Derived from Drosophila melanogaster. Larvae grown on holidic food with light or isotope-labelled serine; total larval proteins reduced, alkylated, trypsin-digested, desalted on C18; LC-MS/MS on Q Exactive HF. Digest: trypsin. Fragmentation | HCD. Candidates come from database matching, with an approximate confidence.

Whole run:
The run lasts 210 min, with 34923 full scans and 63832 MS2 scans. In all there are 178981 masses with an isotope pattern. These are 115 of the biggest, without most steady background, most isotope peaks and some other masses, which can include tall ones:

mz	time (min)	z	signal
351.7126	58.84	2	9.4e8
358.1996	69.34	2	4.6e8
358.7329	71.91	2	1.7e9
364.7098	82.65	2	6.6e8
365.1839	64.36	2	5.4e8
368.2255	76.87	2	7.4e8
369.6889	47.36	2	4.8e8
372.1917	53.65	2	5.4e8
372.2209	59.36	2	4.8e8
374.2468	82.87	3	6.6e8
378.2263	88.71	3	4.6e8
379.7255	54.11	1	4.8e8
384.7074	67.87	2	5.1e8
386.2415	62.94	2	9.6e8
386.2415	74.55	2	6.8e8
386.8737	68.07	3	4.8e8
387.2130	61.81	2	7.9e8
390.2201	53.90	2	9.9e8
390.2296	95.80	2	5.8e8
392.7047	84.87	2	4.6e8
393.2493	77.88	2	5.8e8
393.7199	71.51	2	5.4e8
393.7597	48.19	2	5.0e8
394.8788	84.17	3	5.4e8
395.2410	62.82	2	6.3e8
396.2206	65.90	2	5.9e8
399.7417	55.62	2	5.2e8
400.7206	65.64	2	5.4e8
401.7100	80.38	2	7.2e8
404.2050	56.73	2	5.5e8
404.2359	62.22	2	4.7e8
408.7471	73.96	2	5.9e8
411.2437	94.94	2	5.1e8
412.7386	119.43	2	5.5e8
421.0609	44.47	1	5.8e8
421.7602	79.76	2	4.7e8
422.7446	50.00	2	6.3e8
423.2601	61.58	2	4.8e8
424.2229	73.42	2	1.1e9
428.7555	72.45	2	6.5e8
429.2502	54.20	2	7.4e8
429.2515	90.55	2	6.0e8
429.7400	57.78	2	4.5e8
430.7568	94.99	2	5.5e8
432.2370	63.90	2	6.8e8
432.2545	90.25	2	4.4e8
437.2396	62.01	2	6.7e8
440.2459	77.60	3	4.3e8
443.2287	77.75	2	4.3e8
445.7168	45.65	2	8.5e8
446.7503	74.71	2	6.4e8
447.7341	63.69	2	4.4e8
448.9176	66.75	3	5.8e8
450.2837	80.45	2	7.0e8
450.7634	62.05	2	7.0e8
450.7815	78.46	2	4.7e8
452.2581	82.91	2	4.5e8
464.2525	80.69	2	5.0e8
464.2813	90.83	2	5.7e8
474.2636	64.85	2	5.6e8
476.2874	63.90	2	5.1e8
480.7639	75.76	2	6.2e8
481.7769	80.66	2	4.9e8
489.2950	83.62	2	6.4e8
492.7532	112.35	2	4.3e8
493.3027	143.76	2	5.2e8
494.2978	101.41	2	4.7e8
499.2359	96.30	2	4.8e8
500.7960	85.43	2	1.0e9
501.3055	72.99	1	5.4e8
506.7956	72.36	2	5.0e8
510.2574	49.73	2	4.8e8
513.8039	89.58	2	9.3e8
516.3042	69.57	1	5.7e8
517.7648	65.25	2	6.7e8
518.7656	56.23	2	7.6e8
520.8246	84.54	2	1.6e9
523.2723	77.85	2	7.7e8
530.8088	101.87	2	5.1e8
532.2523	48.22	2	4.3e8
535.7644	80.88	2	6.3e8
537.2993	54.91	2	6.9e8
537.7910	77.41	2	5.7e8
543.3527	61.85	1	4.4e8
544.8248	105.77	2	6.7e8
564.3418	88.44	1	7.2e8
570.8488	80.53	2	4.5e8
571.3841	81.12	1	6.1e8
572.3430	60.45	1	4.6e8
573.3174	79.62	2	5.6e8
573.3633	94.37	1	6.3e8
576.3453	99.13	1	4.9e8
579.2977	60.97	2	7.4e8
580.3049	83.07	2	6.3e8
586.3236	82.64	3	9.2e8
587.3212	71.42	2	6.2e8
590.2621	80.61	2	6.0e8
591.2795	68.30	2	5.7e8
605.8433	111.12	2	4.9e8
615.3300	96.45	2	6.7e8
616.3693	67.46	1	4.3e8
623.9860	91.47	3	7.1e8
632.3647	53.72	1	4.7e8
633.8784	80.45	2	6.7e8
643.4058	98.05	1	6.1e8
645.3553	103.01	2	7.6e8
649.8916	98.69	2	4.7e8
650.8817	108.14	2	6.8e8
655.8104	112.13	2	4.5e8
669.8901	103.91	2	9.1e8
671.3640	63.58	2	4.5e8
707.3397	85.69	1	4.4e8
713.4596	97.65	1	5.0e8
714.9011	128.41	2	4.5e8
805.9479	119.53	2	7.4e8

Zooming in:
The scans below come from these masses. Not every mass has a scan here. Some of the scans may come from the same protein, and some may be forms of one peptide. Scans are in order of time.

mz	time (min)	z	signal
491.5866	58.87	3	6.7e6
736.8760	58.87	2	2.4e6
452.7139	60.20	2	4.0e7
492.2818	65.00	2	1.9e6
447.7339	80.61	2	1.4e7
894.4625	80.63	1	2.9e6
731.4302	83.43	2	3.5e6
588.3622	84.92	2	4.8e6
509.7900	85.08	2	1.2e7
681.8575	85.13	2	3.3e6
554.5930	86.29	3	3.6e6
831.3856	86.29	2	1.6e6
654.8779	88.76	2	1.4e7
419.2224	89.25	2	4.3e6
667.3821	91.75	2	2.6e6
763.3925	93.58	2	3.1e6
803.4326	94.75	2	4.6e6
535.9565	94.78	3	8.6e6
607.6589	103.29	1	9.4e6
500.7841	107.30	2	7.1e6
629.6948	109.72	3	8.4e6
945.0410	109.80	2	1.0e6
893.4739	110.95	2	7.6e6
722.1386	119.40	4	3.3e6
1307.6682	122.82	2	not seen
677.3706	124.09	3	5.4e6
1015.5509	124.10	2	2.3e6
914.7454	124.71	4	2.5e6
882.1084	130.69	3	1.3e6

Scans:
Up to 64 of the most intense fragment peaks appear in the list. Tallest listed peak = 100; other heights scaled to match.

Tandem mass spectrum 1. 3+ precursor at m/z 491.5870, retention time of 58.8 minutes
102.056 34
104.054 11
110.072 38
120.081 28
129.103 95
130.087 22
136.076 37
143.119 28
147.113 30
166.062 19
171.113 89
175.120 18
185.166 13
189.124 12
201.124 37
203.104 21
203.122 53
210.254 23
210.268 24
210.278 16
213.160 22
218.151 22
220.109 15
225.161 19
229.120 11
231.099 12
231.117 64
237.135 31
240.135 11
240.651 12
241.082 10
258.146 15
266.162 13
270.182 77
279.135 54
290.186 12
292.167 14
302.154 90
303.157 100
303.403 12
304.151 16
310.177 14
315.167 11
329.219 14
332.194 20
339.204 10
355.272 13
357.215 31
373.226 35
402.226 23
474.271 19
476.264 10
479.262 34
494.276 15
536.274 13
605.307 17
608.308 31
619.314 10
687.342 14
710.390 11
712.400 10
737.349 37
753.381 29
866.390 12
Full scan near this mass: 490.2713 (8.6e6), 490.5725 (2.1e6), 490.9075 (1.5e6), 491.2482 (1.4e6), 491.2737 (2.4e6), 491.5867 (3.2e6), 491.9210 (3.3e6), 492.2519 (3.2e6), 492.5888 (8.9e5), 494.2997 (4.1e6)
Call: VHKEIEEEFNAK - 99%
Protein: Glyoxylate reductase/hydroxypyruvate reductase (CG9331-RA, C6TP73)
Fragment matches:
- 147.113: y(1)
- 218.151: y(2)
- 332.194: y(3)
- 479.262: y(4)
- 240.135: y(4) 2+
- 608.308: y(5)
- 737.349: y(6)
- 866.390: y(7)
- 687.342: y(11) 2+
- 237.135: b(2)
- 494.276: b(4)
- 129.103: y(1)-H2O
- 130.087: y(1)-NH3
- 201.124: y(2)-NH3
- 315.167: y(3)-NH3
- 476.264: b(4)-H2O
- 102.056: Imm-E
- 110.072: Imm-H
- 120.081: Imm-F

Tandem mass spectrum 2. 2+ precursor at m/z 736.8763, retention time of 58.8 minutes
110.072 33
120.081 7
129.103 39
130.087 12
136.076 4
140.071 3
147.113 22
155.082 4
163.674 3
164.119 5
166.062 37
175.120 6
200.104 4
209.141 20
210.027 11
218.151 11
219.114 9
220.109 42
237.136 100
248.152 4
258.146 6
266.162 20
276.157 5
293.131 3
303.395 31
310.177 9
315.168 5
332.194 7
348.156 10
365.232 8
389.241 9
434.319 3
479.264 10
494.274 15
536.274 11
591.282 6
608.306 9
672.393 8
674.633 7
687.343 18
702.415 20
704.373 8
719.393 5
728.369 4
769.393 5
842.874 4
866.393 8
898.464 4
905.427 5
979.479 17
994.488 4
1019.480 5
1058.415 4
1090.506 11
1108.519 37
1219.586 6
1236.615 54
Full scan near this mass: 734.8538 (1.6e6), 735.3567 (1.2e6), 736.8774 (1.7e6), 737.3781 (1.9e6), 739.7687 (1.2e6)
Same neutral mass as scan 1, in a different charge state and at about the same time. Shared peaks include that scan's b(4), y(1), y(2), y(3), y(4), y(5), y(7) and y(11) 2+.
Call: VHKEIEEEFNAK - 99%
Protein: Glyoxylate reductase/hydroxypyruvate reductase (CG9331-RA, C6TP73)
Fragment matches:
- 147.113: y(1)
- 218.151: y(2)
- 332.194: y(3)
- 479.264: y(4)
- 608.306: y(5)
- 866.393: y(7)
- 979.479: y(8)
- 1108.519: y(9)
- 1236.615: y(10)
- 687.343: y(11) 2+
- 237.136: b(2)
- 365.232: b(3)
- 494.274: b(4)
- 994.488: b(8)
- 129.103: y(1)-H2O
- 130.087: y(1)-NH3
- 315.168: y(3)-NH3
- 591.282: y(5)-NH3
- 1090.506: y(9)-H2O
- 1219.586: y(10)-NH3
- 209.141: a(2)
- 728.369: p-NH3 2+
- 258.146: int KE
- 266.162: int HK
- 110.072: Imm-H
- 120.081: Imm-F

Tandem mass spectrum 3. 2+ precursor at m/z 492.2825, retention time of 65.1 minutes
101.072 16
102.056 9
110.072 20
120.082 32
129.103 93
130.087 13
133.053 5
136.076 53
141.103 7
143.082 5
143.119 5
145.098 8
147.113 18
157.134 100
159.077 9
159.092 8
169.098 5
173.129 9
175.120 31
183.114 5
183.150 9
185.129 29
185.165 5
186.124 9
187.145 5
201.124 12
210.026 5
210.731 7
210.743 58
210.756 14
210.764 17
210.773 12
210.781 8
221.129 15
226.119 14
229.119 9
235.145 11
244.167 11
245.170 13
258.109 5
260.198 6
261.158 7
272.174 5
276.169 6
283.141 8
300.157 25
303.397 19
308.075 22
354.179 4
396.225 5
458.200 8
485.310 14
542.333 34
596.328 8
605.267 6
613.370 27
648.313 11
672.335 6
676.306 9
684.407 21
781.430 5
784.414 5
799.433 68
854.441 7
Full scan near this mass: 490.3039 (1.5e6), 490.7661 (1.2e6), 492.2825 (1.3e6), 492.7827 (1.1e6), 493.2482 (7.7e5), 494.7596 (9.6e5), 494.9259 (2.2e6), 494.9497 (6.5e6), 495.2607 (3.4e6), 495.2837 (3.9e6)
Call: ALDAAGPQLK - 99%
Protein: Glyoxylate reductase/hydroxypyruvate reductase (CG9331-RA, C6TP73)
Fragment matches:
- 147.113: y(1)
- 260.198: y(2)
- 485.310: y(4)
- 542.333: y(5)
- 613.370: y(6)
- 684.407: y(7)
- 799.433: y(8)
- 185.129: b(2)
- 300.157: b(3)
- 129.103: y(1)-H2O
- 130.087: y(1)-NH3
- 781.430: y(8)-H2O
- 157.134: a(2)
- 226.119: int AGP
- 258.109: int DAA
- 283.141: int GPQ
- 354.179: int AGPQ
- 396.225: int GPQL
- 101.072: Imm-Q

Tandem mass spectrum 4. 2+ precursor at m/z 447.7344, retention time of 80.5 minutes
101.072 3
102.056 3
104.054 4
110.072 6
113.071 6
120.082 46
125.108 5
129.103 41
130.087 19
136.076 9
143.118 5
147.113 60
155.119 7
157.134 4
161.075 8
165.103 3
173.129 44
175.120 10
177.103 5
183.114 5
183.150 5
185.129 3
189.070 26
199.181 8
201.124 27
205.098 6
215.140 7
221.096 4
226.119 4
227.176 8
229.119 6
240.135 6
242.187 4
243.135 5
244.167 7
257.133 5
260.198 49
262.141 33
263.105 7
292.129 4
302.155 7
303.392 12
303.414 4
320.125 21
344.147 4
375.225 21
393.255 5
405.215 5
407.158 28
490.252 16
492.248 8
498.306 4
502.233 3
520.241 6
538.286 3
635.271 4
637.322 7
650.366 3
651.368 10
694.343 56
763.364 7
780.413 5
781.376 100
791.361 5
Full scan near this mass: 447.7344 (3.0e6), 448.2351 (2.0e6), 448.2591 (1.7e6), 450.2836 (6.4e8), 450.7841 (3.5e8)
Call: LSGFDIDK - 99%
Protein: Glyoxylate reductase/hydroxypyruvate reductase (CG9331-RA, C6TP73)
Fragment matches:
- 147.113: y(1)
- 262.141: y(2)
- 375.225: y(3)
- 490.252: y(4)
- 637.322: y(5)
- 694.343: y(6)
- 781.376: y(7)
- 201.124: b(2)
- 405.215: b(4)
- 520.241: b(5)
- 129.103: y(1)-H2O
- 130.087: y(1)-NH3
- 763.364: y(7)-H2O
- 183.114: b(2)-H2O
- 240.135: b(3)-H2O
- 502.233: b(5)-H2O
- 173.129: a(2)
- 492.248: a(5)
- 177.103: int GF-CO
- 205.098: int GF
- 229.119: int DI
- 263.105: int FD
- 292.129: int SGF
- 320.125: int GFD
- 344.147: int DID
- 407.158: int SGFD
- 120.082: Imm-F

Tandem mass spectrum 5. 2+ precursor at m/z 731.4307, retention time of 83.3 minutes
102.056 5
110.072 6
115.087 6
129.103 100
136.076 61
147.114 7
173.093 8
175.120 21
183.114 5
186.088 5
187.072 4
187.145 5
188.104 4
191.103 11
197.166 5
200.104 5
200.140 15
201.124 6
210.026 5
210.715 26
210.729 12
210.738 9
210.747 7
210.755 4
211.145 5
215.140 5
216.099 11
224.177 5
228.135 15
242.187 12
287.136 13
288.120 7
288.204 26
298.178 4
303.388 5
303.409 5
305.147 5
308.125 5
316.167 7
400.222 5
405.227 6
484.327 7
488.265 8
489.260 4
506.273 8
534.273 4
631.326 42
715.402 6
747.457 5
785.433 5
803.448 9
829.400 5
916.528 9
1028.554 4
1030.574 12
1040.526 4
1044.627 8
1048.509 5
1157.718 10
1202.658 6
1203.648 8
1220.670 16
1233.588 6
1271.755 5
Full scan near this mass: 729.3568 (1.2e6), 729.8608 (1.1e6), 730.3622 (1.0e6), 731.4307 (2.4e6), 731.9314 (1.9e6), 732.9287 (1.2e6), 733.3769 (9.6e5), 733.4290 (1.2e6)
Call: KIPLGHTPTVLNTA - 80%; alternatively anything else - 20%
Protein: Glyoxylate reductase/hydroxypyruvate reductase (CG9331-RA, C6TP73), if the peptide is right
Fragment matches:
- 191.103: y(2)
- 305.147: y(3)
- 715.402: y(7)
- 1220.670: y(12)
- 242.187: b(2)
- 747.457: b(7)
- 1044.627: b(10)
- 1157.718: b(11)
- 1271.755: b(12)
- 173.093: y(2)-H2O
- 287.136: y(3)-H2O
- 288.120: y(3)-NH3
- 400.222: y(4)-H2O
- 1202.658: y(12)-H2O
- 1203.648: y(12)-NH3
- 224.177: b(2)-H2O
- 298.178: int PTV
- 405.227: int PLGH
- 506.273: int PLGHT
- 110.072: Imm-H

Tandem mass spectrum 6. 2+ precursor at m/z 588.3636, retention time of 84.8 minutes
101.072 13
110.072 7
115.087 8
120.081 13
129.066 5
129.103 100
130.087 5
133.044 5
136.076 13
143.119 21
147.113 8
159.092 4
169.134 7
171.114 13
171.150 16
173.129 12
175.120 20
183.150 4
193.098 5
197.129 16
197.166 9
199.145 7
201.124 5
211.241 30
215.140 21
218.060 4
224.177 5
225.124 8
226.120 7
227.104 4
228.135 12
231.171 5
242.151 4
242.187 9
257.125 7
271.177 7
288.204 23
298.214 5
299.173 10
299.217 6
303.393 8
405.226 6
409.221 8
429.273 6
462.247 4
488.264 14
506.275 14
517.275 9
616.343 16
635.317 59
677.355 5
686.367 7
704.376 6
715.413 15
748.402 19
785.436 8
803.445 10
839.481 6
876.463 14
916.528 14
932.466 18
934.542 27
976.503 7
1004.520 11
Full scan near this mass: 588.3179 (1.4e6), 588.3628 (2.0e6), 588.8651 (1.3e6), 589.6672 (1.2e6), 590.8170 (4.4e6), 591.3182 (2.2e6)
Call: KIPLGHTPTVL - 50%; alternatively anything else - 50%
Protein: Glyoxylate reductase/hydroxypyruvate reductase (CG9331-RA, C6TP73), if the peptide is right
Fragment matches:
- 231.171: y(2)
- 429.273: y(4)
- 934.542: y(9)
- 242.187: b(2)
- 916.528: y(9)-H2O
- 224.177: b(2)-H2O
- 110.072: Imm-H

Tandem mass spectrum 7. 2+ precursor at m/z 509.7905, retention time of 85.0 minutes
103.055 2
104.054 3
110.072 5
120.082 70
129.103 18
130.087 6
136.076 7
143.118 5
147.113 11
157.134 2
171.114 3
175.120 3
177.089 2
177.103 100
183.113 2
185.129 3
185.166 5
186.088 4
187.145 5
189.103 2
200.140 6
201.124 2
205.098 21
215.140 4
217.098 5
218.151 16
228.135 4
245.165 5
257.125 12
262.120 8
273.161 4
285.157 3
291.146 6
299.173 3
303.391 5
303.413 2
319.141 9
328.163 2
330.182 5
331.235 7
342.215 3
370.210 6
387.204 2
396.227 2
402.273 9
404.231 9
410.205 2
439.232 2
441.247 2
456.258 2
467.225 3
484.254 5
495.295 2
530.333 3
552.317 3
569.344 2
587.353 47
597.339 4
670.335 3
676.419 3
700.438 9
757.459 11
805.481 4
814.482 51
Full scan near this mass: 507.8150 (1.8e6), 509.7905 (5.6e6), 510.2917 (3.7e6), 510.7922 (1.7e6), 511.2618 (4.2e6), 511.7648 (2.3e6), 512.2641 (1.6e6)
Call: GFGGIGQAIAK - 99%
Protein: Glyoxylate reductase/hydroxypyruvate reductase (CG9331-RA, C6TP73)
Fragment matches:
- 147.113: y(1)
- 218.151: y(2)
- 331.235: y(3)
- 402.273: y(4)
- 530.333: y(5)
- 587.353: y(6)
- 700.438: y(7)
- 757.459: y(8)
- 814.482: y(9)
- 205.098: b(2)
- 262.120: b(3)
- 319.141: b(4)
- 129.103: y(1)-H2O
- 130.087: y(1)-NH3
- 200.140: y(2)-H2O
- 201.124: y(2)-NH3
- 670.335: b(8)-H2O
- 177.103: a(2)
- 291.146: a(4)
- 143.118: int GI-CO
- 157.134: int AI-CO
- 171.114: int GI
- 185.129: int AI
- 186.088: int GQ
- 228.135: int GGI
- 257.125: int GQA
- 285.157: int GGIG
- 299.173: int IGQ
- 370.210: int IGQA
- 120.082: Imm-F

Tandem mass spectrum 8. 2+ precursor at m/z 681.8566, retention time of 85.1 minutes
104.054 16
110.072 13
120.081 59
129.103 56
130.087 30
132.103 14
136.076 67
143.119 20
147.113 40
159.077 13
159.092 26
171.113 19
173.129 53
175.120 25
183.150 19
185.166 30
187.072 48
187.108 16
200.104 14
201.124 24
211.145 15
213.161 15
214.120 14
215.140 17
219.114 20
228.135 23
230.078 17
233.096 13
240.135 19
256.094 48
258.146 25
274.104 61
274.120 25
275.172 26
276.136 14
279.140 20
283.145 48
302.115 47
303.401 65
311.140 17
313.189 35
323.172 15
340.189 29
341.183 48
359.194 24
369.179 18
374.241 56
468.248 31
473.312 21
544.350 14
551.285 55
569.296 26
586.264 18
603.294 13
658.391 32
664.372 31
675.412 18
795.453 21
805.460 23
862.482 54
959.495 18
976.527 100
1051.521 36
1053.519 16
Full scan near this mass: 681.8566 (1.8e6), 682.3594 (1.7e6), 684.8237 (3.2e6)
Call: ADSINGFNAVVQK - 99%
Protein: Cuticular protein 64Ad (Cpr64Ad, Q9VZF9)
Fragment matches:
- 147.113: y(1)
- 275.172: y(2)
- 374.241: y(3)
- 473.312: y(4)
- 544.350: y(5)
- 658.391: y(6)
- 805.460: y(7)
- 862.482: y(8)
- 976.527: y(9)
- 187.072: b(2)
- 274.104: b(3)
- 129.103: y(1)-H2O
- 130.087: y(1)-NH3
- 258.146: y(2)-NH3
- 959.495: y(9)-NH3
- 256.094: b(3)-H2O
- 369.179: b(4)-H2O
- 159.077: a(2)
- 120.081: Imm-F

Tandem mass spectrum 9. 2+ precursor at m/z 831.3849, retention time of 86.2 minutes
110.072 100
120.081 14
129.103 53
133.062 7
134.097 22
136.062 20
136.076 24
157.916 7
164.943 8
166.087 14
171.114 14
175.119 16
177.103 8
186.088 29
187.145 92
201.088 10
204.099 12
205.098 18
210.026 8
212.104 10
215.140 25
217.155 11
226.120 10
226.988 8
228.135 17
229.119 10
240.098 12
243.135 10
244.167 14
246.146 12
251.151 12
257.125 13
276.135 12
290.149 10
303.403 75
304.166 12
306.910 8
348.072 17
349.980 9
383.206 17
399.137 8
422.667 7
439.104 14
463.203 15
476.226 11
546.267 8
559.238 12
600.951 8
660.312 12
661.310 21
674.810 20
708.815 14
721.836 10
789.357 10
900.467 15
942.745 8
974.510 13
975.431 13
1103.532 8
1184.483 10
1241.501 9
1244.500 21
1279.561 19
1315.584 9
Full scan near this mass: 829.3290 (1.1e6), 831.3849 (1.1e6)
Call: TIDNDKWENYHLN - 99%
Protein: Glyoxylate reductase/hydroxypyruvate reductase (CG9331-RA, C6TP73)
Fragment matches:
- 133.062: y(1)
- 246.146: y(2)
- 383.206: y(3)
- 546.267: y(4)
- 660.312: y(5)
- 789.357: y(6)
- 975.431: y(7)
- 1103.532: y(8)
- 215.140: b(2)
- 559.238: b(5)
- 1279.561: b(10)
- 708.815: b(11) 2+
- 228.135: y(2)-H2O
- 229.119: y(2)-NH3
- 1315.584: y(10)-NH3
- 187.145: a(2)
- 110.072: Imm-H
- 136.076: Imm-Y

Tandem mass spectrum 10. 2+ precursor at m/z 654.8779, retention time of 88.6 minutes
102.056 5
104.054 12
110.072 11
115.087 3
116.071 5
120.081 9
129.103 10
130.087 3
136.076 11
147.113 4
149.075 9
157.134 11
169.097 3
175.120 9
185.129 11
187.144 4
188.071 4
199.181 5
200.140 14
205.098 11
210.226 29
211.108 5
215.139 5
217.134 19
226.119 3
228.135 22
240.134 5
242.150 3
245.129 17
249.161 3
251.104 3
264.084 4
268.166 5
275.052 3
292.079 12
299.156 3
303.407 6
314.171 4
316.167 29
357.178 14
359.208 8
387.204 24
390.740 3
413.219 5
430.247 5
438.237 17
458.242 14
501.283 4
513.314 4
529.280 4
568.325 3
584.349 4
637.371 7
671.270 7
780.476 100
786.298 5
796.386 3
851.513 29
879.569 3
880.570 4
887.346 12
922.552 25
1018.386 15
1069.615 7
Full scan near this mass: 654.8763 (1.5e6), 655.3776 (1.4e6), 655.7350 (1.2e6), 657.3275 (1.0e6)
Call: AAPFAAPVAPVAAR - 99%
Protein: Cuticular protein 64Ad (Cpr64Ad, Q9VZF9)
Fragment matches:
- 175.120: y(1)
- 513.314: y(5)
- 584.349: y(6)
- 780.476: y(8)
- 390.740: y(8) 2+
- 851.513: y(9)
- 922.552: y(10)
- 1069.615: y(11)
- 240.134: b(3)
- 387.204: b(4)
- 458.242: b(5)
- 529.280: b(6)
- 115.087: a(2)
- 359.208: a(4)
- 430.247: a(5)
- 501.283: a(6)
- 242.150: int VAA
- 268.166: int APV
- 316.167: int APF
- 120.081: Imm-F

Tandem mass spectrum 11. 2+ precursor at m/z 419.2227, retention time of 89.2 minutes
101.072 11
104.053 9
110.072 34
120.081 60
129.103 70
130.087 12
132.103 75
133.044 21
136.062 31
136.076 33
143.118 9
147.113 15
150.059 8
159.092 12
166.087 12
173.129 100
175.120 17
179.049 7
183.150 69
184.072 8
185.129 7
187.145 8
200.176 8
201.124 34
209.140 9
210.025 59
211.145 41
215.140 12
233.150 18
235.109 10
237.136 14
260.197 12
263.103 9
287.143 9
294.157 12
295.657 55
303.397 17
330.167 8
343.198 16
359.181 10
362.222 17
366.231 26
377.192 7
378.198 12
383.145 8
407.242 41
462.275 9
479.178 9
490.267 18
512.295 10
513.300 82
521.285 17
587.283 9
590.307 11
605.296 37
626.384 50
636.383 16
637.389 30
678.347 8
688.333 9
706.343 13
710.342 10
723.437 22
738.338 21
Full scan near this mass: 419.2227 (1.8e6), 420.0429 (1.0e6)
Call: KVDFDTL - 95%
Protein: Glyoxylate reductase/hydroxypyruvate reductase (CG9331-RA, C6TP73)
Fragment matches:
- 132.103: y(1)
- 233.150: y(2)
- 343.198: b(3)
- 490.267: b(4)
- 605.296: b(5)
- 706.343: b(6)
- 215.140: y(2)-H2O
- 330.167: y(3)-H2O
- 211.145: b(2)-NH3
- 587.283: b(5)-H2O
- 688.333: b(6)-H2O
- 200.176: a(2)
- 462.275: a(4)
- 678.347: a(6)
- 479.178: int DFDT
- 120.081: Imm-F

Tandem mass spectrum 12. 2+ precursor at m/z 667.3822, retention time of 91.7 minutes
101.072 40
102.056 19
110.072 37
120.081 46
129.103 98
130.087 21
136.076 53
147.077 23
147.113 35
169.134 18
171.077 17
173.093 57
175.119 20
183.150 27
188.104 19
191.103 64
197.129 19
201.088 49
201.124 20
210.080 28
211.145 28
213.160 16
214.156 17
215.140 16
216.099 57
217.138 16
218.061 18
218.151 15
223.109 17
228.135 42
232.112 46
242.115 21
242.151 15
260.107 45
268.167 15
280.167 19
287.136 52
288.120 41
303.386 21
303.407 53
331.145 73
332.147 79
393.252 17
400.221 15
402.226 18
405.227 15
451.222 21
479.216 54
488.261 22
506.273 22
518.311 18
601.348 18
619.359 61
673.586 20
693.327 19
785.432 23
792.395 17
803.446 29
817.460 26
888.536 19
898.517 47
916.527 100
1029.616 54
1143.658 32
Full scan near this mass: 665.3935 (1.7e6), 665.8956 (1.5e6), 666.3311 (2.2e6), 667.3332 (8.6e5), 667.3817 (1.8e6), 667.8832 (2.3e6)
Call: IPLGHTPTVLNTA - 99%
Protein: Glyoxylate reductase/hydroxypyruvate reductase (CG9331-RA, C6TP73)
Fragment matches:
- 191.103: y(2)
- 211.145: b(2)
- 518.311: b(5)
- 619.359: b(6)
- 817.460: b(8)
- 916.527: b(9)
- 1029.616: b(10)
- 1143.658: b(11)
- 173.093: y(2)-H2O
- 287.136: y(3)-H2O
- 288.120: y(3)-NH3
- 400.221: y(4)-H2O
- 601.348: b(6)-H2O
- 898.517: b(9)-H2O
- 183.150: a(2)
- 888.536: a(9)
- 268.167: int PLG
- 405.227: int PLGH
- 506.273: int PLGHT
- 110.072: Imm-H

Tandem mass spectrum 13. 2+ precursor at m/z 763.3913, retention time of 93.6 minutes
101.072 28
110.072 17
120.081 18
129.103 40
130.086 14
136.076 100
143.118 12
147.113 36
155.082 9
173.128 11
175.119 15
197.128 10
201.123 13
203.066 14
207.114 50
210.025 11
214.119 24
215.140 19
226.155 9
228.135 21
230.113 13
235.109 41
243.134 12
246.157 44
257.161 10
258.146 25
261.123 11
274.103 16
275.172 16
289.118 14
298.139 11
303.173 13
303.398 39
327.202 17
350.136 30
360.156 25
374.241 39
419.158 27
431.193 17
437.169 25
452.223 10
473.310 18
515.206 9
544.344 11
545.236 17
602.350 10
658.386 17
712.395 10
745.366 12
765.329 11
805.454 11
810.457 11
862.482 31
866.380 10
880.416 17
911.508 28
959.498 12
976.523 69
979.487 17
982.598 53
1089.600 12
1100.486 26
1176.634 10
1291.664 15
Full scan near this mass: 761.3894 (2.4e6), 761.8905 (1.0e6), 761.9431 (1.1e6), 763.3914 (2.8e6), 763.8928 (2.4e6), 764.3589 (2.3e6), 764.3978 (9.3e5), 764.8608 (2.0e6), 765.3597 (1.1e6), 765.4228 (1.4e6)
Against scan 8, the neutral mass is about 163.07 Da heavier. Shared peaks include scan 8's y(2), y(3), y(4), y(5), y(6), y(7), y(8) and y(9). Shifted by that mass: scan 8's b(2) to 350.136 (b(3) here), b(3) to 437.169 (b(4) here).
Call: YADSINGFNAVVQK - 99%
Protein: Cuticular protein 64Ad (Cpr64Ad, Q9VZF9)
Fragment matches:
- 147.113: y(1)
- 275.172: y(2)
- 374.241: y(3)
- 473.310: y(4)
- 544.344: y(5)
- 658.386: y(6)
- 805.454: y(7)
- 862.482: y(8)
- 976.523: y(9)
- 1089.600: y(10)
- 1176.634: y(11)
- 1291.664: y(12)
- 235.109: b(2)
- 350.136: b(3)
- 437.169: b(4)
- 129.103: y(1)-H2O
- 130.086: y(1)-NH3
- 257.161: y(2)-H2O
- 258.146: y(2)-NH3
- 959.498: y(9)-NH3
- 419.158: b(4)-H2O
- 207.114: a(2)
- 173.128: int SI-CO
- 201.123: int SI
- 203.066: int DS
- 228.135: int IN
- 274.103: int ADS
- 327.202: int VVQ
- 101.072: Imm-Q
- 120.081: Imm-F
- 136.076: Imm-Y

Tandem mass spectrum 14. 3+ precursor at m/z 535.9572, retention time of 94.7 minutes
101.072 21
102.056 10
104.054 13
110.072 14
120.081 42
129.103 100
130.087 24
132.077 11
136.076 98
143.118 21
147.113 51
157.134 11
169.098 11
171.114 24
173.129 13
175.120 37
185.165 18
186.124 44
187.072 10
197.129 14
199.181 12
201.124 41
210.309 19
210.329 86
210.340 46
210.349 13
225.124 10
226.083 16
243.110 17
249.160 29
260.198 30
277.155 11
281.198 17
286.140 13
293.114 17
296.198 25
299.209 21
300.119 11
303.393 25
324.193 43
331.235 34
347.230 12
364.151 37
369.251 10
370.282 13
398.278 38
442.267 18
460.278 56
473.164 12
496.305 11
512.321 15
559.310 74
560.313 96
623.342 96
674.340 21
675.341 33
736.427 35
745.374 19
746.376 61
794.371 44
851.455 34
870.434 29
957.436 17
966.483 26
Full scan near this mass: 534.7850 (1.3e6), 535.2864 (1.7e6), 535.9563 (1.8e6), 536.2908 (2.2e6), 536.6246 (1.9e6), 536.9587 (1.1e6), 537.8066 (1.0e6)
Call: GKIVNQDDLYEALK - 99%
Protein: Glyoxylate reductase/hydroxypyruvate reductase (CG9331-RA, C6TP73)
Fragment matches:
- 147.113: y(1)
- 260.198: y(2)
- 331.235: y(3)
- 460.278: y(4)
- 623.342: y(5)
- 736.427: y(6)
- 851.455: y(7)
- 966.483: y(8)
- 186.124: b(2)
- 299.209: b(3)
- 398.278: b(4)
- 512.321: b(5)
- 870.434: b(8)
- 129.103: y(1)-H2O
- 130.087: y(1)-NH3
- 442.267: y(4)-H2O
- 169.098: b(2)-NH3
- 281.198: b(3)-H2O
- 370.282: a(4)
- 364.151: int YEA
- 473.164: int NQDD
- 101.072: Imm-Q
- 102.056: Imm-E
- 136.076: Imm-Y

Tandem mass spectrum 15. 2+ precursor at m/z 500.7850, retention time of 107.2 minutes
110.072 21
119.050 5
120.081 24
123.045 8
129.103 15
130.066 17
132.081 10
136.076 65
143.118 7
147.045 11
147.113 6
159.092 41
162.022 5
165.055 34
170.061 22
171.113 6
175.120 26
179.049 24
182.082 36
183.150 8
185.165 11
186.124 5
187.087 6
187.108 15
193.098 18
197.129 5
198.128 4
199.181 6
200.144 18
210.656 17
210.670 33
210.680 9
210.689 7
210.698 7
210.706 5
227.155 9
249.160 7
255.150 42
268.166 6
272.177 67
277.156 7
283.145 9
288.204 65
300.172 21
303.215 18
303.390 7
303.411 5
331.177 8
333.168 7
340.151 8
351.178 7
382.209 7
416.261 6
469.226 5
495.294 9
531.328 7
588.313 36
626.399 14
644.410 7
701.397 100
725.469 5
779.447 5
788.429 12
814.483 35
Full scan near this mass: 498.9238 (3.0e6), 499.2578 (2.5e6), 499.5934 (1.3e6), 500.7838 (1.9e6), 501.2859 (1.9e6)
Call: WLLGQDIR - 99%
Protein: Glyoxylate reductase/hydroxypyruvate reductase (CG9331-RA, C6TP73)
Fragment matches:
- 175.120: y(1)
- 288.204: y(2)
- 588.313: y(5)
- 701.397: y(6)
- 814.483: y(7)
- 300.172: b(2)
- 272.177: a(2)
- 159.092: Imm-W

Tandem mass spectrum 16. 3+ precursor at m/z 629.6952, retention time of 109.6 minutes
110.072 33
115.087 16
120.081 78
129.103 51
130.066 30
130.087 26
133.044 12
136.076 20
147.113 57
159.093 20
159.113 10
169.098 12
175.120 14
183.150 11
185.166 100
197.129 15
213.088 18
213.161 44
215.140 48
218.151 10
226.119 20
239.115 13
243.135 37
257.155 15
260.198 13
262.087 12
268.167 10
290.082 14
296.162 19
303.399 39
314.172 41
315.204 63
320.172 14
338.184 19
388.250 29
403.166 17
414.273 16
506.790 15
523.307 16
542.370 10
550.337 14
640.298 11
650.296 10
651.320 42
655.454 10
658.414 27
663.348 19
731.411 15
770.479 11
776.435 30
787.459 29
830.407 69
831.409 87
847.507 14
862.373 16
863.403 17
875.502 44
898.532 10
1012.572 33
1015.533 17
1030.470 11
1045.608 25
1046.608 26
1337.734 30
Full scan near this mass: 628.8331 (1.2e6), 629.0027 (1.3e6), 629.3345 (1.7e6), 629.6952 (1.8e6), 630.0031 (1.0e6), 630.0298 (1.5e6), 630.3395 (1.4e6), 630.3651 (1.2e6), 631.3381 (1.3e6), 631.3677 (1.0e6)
Call: VLVTHPEVPQEGIDLLK - 99%
Protein: Glyoxylate reductase/hydroxypyruvate reductase (CG9331-RA, C6TP73)
Fragment matches:
- 147.113: y(1)
- 260.198: y(2)
- 658.414: y(6)
- 787.459: y(7)
- 1012.572: y(9)
- 506.790: y(9) 2+
- 1337.734: y(12)
- 213.161: b(2)
- 550.337: b(5)
- 776.435: b(7)
- 875.502: b(8)
- 129.103: y(1)-H2O
- 130.087: y(1)-NH3
- 185.166: a(2)
- 847.507: a(8)
- 320.172: int VTH-H2O
- 338.184: int VTH
- 640.298: int PQEGID
- 110.072: Imm-H

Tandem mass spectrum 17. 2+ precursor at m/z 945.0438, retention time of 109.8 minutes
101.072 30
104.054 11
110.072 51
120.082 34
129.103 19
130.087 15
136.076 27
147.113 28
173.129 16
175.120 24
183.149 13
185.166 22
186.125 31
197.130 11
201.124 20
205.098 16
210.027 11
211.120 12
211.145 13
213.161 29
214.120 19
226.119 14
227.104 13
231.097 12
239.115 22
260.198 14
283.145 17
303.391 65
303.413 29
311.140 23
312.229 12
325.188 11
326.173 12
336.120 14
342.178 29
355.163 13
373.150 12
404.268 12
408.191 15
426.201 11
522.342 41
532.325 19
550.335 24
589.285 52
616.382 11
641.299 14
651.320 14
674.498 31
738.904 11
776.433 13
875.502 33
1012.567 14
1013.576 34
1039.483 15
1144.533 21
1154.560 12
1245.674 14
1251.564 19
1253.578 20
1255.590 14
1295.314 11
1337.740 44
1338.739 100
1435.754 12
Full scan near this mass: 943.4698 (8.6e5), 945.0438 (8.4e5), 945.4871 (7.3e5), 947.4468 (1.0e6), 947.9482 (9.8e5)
Call: VLVTHPEVPQEGIDLLK with an M+2 precursor - 90%
Protein: Glyoxylate reductase/hydroxypyruvate reductase (CG9331-RA, C6TP73)
Fragment matches:
- 147.113: y(1)
- 260.198: y(2)
- 1012.567: y(9)
- 1337.740: y(12)
- 213.161: b(2)
- 312.229: b(3)
- 550.335: b(5)
- 776.433: b(7)
- 875.502: b(8)
- 129.103: y(1)-H2O
- 130.087: y(1)-NH3
- 532.325: b(5)-H2O
- 185.166: a(2)
- 522.342: a(5)
- 325.188: int VPQ
- 326.173: int PEV
- 355.163: int PQE
- 101.072: Imm-Q
- 110.072: Imm-H
- 1013.576: y(9) M+1
- 1338.739: y(12) M+1

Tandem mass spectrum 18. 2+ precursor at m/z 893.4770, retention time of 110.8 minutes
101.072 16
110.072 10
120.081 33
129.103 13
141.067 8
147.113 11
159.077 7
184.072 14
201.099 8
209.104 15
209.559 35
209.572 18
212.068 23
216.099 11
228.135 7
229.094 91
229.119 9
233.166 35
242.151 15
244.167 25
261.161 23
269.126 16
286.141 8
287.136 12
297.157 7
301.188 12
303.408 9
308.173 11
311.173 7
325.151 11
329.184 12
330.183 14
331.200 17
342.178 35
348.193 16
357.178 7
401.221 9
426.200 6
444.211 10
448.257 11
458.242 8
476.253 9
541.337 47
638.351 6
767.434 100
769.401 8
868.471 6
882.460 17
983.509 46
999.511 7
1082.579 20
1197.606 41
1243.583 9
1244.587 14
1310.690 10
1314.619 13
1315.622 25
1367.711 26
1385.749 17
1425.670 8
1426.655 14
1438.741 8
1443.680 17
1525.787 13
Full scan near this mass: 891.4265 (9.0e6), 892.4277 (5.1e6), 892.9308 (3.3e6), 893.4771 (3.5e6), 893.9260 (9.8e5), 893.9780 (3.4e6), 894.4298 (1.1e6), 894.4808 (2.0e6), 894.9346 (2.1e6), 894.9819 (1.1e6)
Call: IFSAGLDVTDPEPLSPK - 90%
Protein: Glyoxylate reductase/hydroxypyruvate reductase (CG9331-RA, C6TP73)
Fragment matches:
- 147.113: y(1)
- 244.167: y(2)
- 331.200: y(3)
- 541.337: y(5)
- 767.434: y(7)
- 882.460: y(8)
- 983.509: y(9)
- 1082.579: y(10)
- 1197.606: y(11)
- 1310.690: y(12)
- 1367.711: y(13)
- 1438.741: y(14)
- 1525.787: y(15)
- 261.161: b(2)
- 348.193: b(3)
- 476.253: b(5)
- 129.103: y(1)-H2O
- 330.183: b(3)-H2O
- 401.221: b(4)-H2O
- 458.242: b(5)-H2O
- 233.166: a(2)
- 448.257: a(5)
- 141.067: int SA-H2O
- 159.077: int SA
- 216.099: int SAG
- 229.119: int LD
- 242.151: int AGL
- 286.141: int GLD
- 329.184: int SAGL
- 357.178: int AGLD
- 120.081: Imm-F

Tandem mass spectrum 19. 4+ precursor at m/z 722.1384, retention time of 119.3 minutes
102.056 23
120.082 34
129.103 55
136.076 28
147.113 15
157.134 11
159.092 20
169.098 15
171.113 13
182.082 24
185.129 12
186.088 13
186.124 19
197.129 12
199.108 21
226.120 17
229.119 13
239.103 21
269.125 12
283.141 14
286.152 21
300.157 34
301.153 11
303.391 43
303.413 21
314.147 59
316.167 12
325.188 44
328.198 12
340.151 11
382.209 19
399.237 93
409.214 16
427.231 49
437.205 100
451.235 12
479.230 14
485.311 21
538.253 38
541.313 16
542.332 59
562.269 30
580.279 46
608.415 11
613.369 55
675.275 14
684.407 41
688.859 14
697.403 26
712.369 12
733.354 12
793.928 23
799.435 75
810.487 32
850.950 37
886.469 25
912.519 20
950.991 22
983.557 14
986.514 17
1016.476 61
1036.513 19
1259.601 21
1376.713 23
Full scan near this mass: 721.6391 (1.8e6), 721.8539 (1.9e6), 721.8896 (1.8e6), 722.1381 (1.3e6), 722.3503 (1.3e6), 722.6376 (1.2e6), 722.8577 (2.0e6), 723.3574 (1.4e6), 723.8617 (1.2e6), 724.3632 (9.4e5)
Call: IRGVDGVLWGGHEPLNAEALDAAGPQLK with an M+2 precursor - 99%
Protein: Glyoxylate reductase/hydroxypyruvate reductase (CG9331-RA, C6TP73)
Fragment matches:
- 147.113: y(1)
- 485.311: y(4)
- 542.332: y(5)
- 613.369: y(6)
- 684.407: y(7)
- 799.435: y(8)
- 912.519: y(9)
- 983.557: y(10)
- 541.313: b(5)
- 697.403: b(7)
- 810.487: b(8)
- 1376.713: b(13)
- 688.859: b(13) 2+
- 793.928: b(15) 2+
- 850.950: b(16) 2+
- 886.469: b(17) 2+
- 950.991: b(18) 2+
- 986.514: b(19) 2+
- 129.103: y(1)-H2O
- 226.120: int AGP
- 283.141: int GPQ
- 300.157: int ALD
- 325.188: int PLN
- 102.056: Imm-E
- 159.092: Imm-W

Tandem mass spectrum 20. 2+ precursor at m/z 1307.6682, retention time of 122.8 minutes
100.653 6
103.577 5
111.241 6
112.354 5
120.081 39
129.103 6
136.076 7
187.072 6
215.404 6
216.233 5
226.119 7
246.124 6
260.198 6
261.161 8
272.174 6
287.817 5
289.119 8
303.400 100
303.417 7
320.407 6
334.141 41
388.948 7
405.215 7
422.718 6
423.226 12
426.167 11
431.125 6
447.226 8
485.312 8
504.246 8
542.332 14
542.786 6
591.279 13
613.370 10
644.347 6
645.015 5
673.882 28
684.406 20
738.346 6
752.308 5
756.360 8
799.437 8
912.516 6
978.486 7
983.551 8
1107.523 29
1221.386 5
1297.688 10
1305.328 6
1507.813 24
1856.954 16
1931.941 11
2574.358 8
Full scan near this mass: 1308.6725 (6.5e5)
Compared with scan 3, this peptide measures about 1630.77 Da heavier. The peaks in common include scan 3's y(2), y(4), y(5), y(6), y(7) and y(8).
Call: GVDGVLWGGHEPLNAEALDAAGPQLK - 90%
Protein: Glyoxylate reductase/hydroxypyruvate reductase (CG9331-RA, C6TP73)
Fragment matches:
- 260.198: y(2)
- 485.312: y(4)
- 542.332: y(5)
- 613.370: y(6)
- 684.406: y(7)
- 799.437: y(8)
- 912.516: y(9)
- 983.551: y(10)
- 1297.688: y(13)
- 1507.813: y(15)
- 978.486: b(10)
- 1107.523: b(11)
- 129.103: a(2)
- 226.119: int AGP

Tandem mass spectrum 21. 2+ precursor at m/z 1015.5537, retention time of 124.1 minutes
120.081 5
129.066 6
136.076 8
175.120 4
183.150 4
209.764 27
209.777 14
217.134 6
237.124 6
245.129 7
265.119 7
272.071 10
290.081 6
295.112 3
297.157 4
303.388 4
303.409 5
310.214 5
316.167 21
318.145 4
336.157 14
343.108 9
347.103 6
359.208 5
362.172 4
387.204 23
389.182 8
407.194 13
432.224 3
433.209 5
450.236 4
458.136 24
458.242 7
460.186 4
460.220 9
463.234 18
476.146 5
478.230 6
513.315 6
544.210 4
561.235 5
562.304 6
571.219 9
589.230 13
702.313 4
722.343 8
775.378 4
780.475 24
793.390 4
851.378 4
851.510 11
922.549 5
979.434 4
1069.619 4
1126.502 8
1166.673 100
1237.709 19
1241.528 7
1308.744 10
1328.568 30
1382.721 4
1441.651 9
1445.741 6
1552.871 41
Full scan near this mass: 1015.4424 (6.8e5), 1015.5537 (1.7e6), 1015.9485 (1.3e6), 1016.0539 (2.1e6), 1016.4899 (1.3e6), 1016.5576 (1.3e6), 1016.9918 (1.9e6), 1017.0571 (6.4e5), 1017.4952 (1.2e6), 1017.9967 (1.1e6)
Against scan 10, this peptide measures about 721.35 Da heavier. Shared peaks include scan 10's y(1), y(5), y(8), y(9), y(10) and y(11).
Call: TYAAAPFAAPFAAPVAPVAAR - 99%
Protein: Cuticular protein 64Ad (Cpr64Ad, Q9VZF9)
Fragment matches:
- 175.120: y(1)
- 513.315: y(5)
- 780.475: y(8)
- 851.510: y(9)
- 922.549: y(10)
- 1069.619: y(11)
- 1166.673: y(12)
- 1237.709: y(13)
- 1308.744: y(14)
- 1552.871: y(16)
- 265.119: b(2)
- 336.157: b(3)
- 407.194: b(4)
- 478.230: b(5)
- 793.390: b(8)
- 318.145: b(3)-H2O
- 389.182: b(4)-H2O
- 460.220: b(5)-H2O
- 775.378: b(8)-H2O
- 237.124: a(2)
- 450.236: a(5)
- 217.134: int PF-CO
- 245.129: int PF
- 316.167: int APF
- 387.204: int AAPF
- 120.081: Imm-F
- 136.076: Imm-Y
Probably co-isolated: EC(+57.02)ADLISDFQEC(+57.02)VGMQK, 2+, precursor 1015.44. Ions: b(2) 290.081, y(4) 463.234, b(4) 476.146, y(5) 562.304, b(5) 589.230, b(6) 702.313, y(7) 851.378, y(8) 979.434, y(9) 1126.502, y(10) 1241.528, y(11) 1328.568, y(12) 1441.651

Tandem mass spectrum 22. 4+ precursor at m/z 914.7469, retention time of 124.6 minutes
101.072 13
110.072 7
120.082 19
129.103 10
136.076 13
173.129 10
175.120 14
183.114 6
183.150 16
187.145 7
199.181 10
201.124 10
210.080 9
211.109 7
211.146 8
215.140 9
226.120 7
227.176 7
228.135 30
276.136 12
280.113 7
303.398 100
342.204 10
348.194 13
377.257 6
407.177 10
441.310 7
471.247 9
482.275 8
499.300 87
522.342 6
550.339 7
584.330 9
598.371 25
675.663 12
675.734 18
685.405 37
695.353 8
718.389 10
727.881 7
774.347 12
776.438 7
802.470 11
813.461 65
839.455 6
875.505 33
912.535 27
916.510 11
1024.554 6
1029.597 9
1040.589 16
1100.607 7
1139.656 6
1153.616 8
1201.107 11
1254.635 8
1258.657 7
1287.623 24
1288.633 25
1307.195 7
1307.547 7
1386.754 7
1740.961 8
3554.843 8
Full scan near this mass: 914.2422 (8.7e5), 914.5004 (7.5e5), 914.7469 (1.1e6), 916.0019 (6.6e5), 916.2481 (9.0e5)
Call: VLVTHPEVPQEGIDLLKENC(+57.02)EIVQVQSVPINR with an M+3 precursor - 90%
Protein: Glyoxylate reductase/hydroxypyruvate reductase (CG9331-RA, C6TP73)
Fragment matches:
- 175.120: y(1)
- 499.300: y(4)
- 598.371: y(5)
- 685.405: y(6)
- 813.461: y(7)
- 912.535: y(8)
- 1040.589: y(9)
- 1139.656: y(10)
- 550.339: b(5)
- 776.438: b(7)
- 875.505: b(8)
- 1100.607: b(10)
- 1740.961: b(16)
- 1201.107: b(21) 2+
- 1307.195: b(23) 2+
- 482.275: y(4)-NH3
- 522.342: a(5)
- 342.204: int IDL
- 101.072: Imm-Q
- 110.072: Imm-H

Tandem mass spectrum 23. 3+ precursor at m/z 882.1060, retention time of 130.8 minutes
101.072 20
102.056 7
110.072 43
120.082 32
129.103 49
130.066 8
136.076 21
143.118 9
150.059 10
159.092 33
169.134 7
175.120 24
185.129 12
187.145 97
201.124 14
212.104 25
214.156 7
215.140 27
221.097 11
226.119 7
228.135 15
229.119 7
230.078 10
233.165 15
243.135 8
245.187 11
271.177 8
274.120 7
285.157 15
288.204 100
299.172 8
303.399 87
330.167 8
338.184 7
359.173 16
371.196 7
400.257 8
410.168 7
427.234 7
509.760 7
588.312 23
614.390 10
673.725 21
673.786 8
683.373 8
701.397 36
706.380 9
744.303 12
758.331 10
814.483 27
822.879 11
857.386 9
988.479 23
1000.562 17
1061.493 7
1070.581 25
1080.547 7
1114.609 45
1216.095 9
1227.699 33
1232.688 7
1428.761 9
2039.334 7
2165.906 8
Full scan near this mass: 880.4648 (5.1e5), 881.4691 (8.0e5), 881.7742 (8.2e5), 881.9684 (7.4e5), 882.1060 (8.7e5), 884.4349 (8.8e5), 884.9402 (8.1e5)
Call: TIDN(+0.98)DKWENYHLNWLLGQDIR - 35%; alternatively TIDNDKWENYHLNWLLGQDIR with an M+1 precursor - 30%; alternatively TIDNDKWEN(+0.98)YHLNWLLGQDIR - 25%
Protein: Glyoxylate reductase/hydroxypyruvate reductase (CG9331-RA, C6TP73)
Fragment matches (first sequence):
- 175.120: y(1)
- 288.204: y(2)
- 588.312: y(5)
- 701.397: y(6)
- 814.483: y(7)
- 1000.562: y(8)
- 1114.609: y(9)
- 1227.699: y(10)
- 215.140: b(2)
- 330.167: b(3)
- 822.879: b(13) 2+
- 271.177: y(2)-NH3
- 187.145: a(2)
- 201.124: int ID-CO
- 228.135: int LN
- 229.119: int ID
- 299.172: int LGQ
- 101.072: Imm-Q
- 102.056: Imm-E
- 110.072: Imm-H
- 136.076: Imm-Y
- 159.092: Imm-W

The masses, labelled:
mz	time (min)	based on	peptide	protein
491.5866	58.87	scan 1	VHKEIEEEFNAK	Glyoxylate reductase/hydroxypyruvate reductase (C6TP73)
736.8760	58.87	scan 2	VHKEIEEEFNAK	Glyoxylate reductase/hydroxypyruvate reductase (C6TP73)
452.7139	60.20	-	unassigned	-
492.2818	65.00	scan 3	ALDAAGPQLK	Glyoxylate reductase/hydroxypyruvate reductase (C6TP73)
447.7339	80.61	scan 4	LSGFDIDK	Glyoxylate reductase/hydroxypyruvate reductase (C6TP73)
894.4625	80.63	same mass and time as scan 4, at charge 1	LSGFDIDK	Glyoxylate reductase/hydroxypyruvate reductase (C6TP73)
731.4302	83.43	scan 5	KIPLGHTPTVLNTA (uncertain)	Glyoxylate reductase/hydroxypyruvate reductase (C6TP73), if the peptide is right
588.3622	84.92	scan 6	KIPLGHTPTVL (only a guess)	Glyoxylate reductase/hydroxypyruvate reductase (C6TP73), if the peptide is right
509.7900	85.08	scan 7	GFGGIGQAIAK	Glyoxylate reductase/hydroxypyruvate reductase (C6TP73)
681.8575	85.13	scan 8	ADSINGFNAVVQK	Cpr64Ad
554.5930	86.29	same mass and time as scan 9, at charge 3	TIDNDKWENYHLN	Glyoxylate reductase/hydroxypyruvate reductase (C6TP73)
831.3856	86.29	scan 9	TIDNDKWENYHLN	Glyoxylate reductase/hydroxypyruvate reductase (C6TP73)
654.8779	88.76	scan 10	AAPFAAPVAPVAAR	Cpr64Ad
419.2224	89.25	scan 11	KVDFDTL	Glyoxylate reductase/hydroxypyruvate reductase (C6TP73)
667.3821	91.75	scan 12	IPLGHTPTVLNTA	Glyoxylate reductase/hydroxypyruvate reductase (C6TP73)
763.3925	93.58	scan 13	YADSINGFNAVVQK	Cpr64Ad
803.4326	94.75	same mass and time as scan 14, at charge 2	GKIVNQDDLYEALK	Glyoxylate reductase/hydroxypyruvate reductase (C6TP73)
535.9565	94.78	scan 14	GKIVNQDDLYEALK	Glyoxylate reductase/hydroxypyruvate reductase (C6TP73)
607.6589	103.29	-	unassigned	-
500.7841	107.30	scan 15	WLLGQDIR	Glyoxylate reductase/hydroxypyruvate reductase (C6TP73)
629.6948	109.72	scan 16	VLVTHPEVPQEGIDLLK	Glyoxylate reductase/hydroxypyruvate reductase (C6TP73)
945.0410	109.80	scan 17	VLVTHPEVPQEGIDLLK with an M+2 precursor	Glyoxylate reductase/hydroxypyruvate reductase (C6TP73)
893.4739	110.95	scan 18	IFSAGLDVTDPEPLSPK	Glyoxylate reductase/hydroxypyruvate reductase (C6TP73)
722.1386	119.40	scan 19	IRGVDGVLWGGHEPLNAEALDAAGPQLK with an M+2 precursor	Glyoxylate reductase/hydroxypyruvate reductase (C6TP73)
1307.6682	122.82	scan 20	GVDGVLWGGHEPLNAEALDAAGPQLK	Glyoxylate reductase/hydroxypyruvate reductase (C6TP73)
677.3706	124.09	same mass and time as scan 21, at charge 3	TYAAAPFAAPFAAPVAPVAAR	Cpr64Ad
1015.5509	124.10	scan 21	TYAAAPFAAPFAAPVAPVAAR	Cpr64Ad
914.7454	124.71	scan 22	VLVTHPEVPQEGIDLLKENC(+57.02)EIVQVQSVPINR with an M+3 precursor	Glyoxylate reductase/hydroxypyruvate reductase (C6TP73)
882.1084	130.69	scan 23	TIDN(+0.98)DKWENYHLNWLLGQDIR (uncertain)	Glyoxylate reductase/hydroxypyruvate reductase (C6TP73)

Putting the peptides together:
- Scans 1, 2, 3, 4, 7, 9, 11, 12, 14, 15, 16, 17, 18, 19, 20, 22 and 23: 15 peptides of Glyoxylate reductase/hydroxypyruvate reductase (CG9331-RA, C6TP73). These scans cover residues 54-85, 92-119, 141-153, 175-195, 203-213, 215-222, 231-249, 290-303 and 307-323 of its 371 residues. Scans 5 and 6 may belong here too.
- Scans 8, 10, 13 and 21: 4 peptides of Cuticular protein 64Ad (Cpr64Ad, Q9VZF9). These scans cover residues 79-99 and 191-204 of its 247 residues.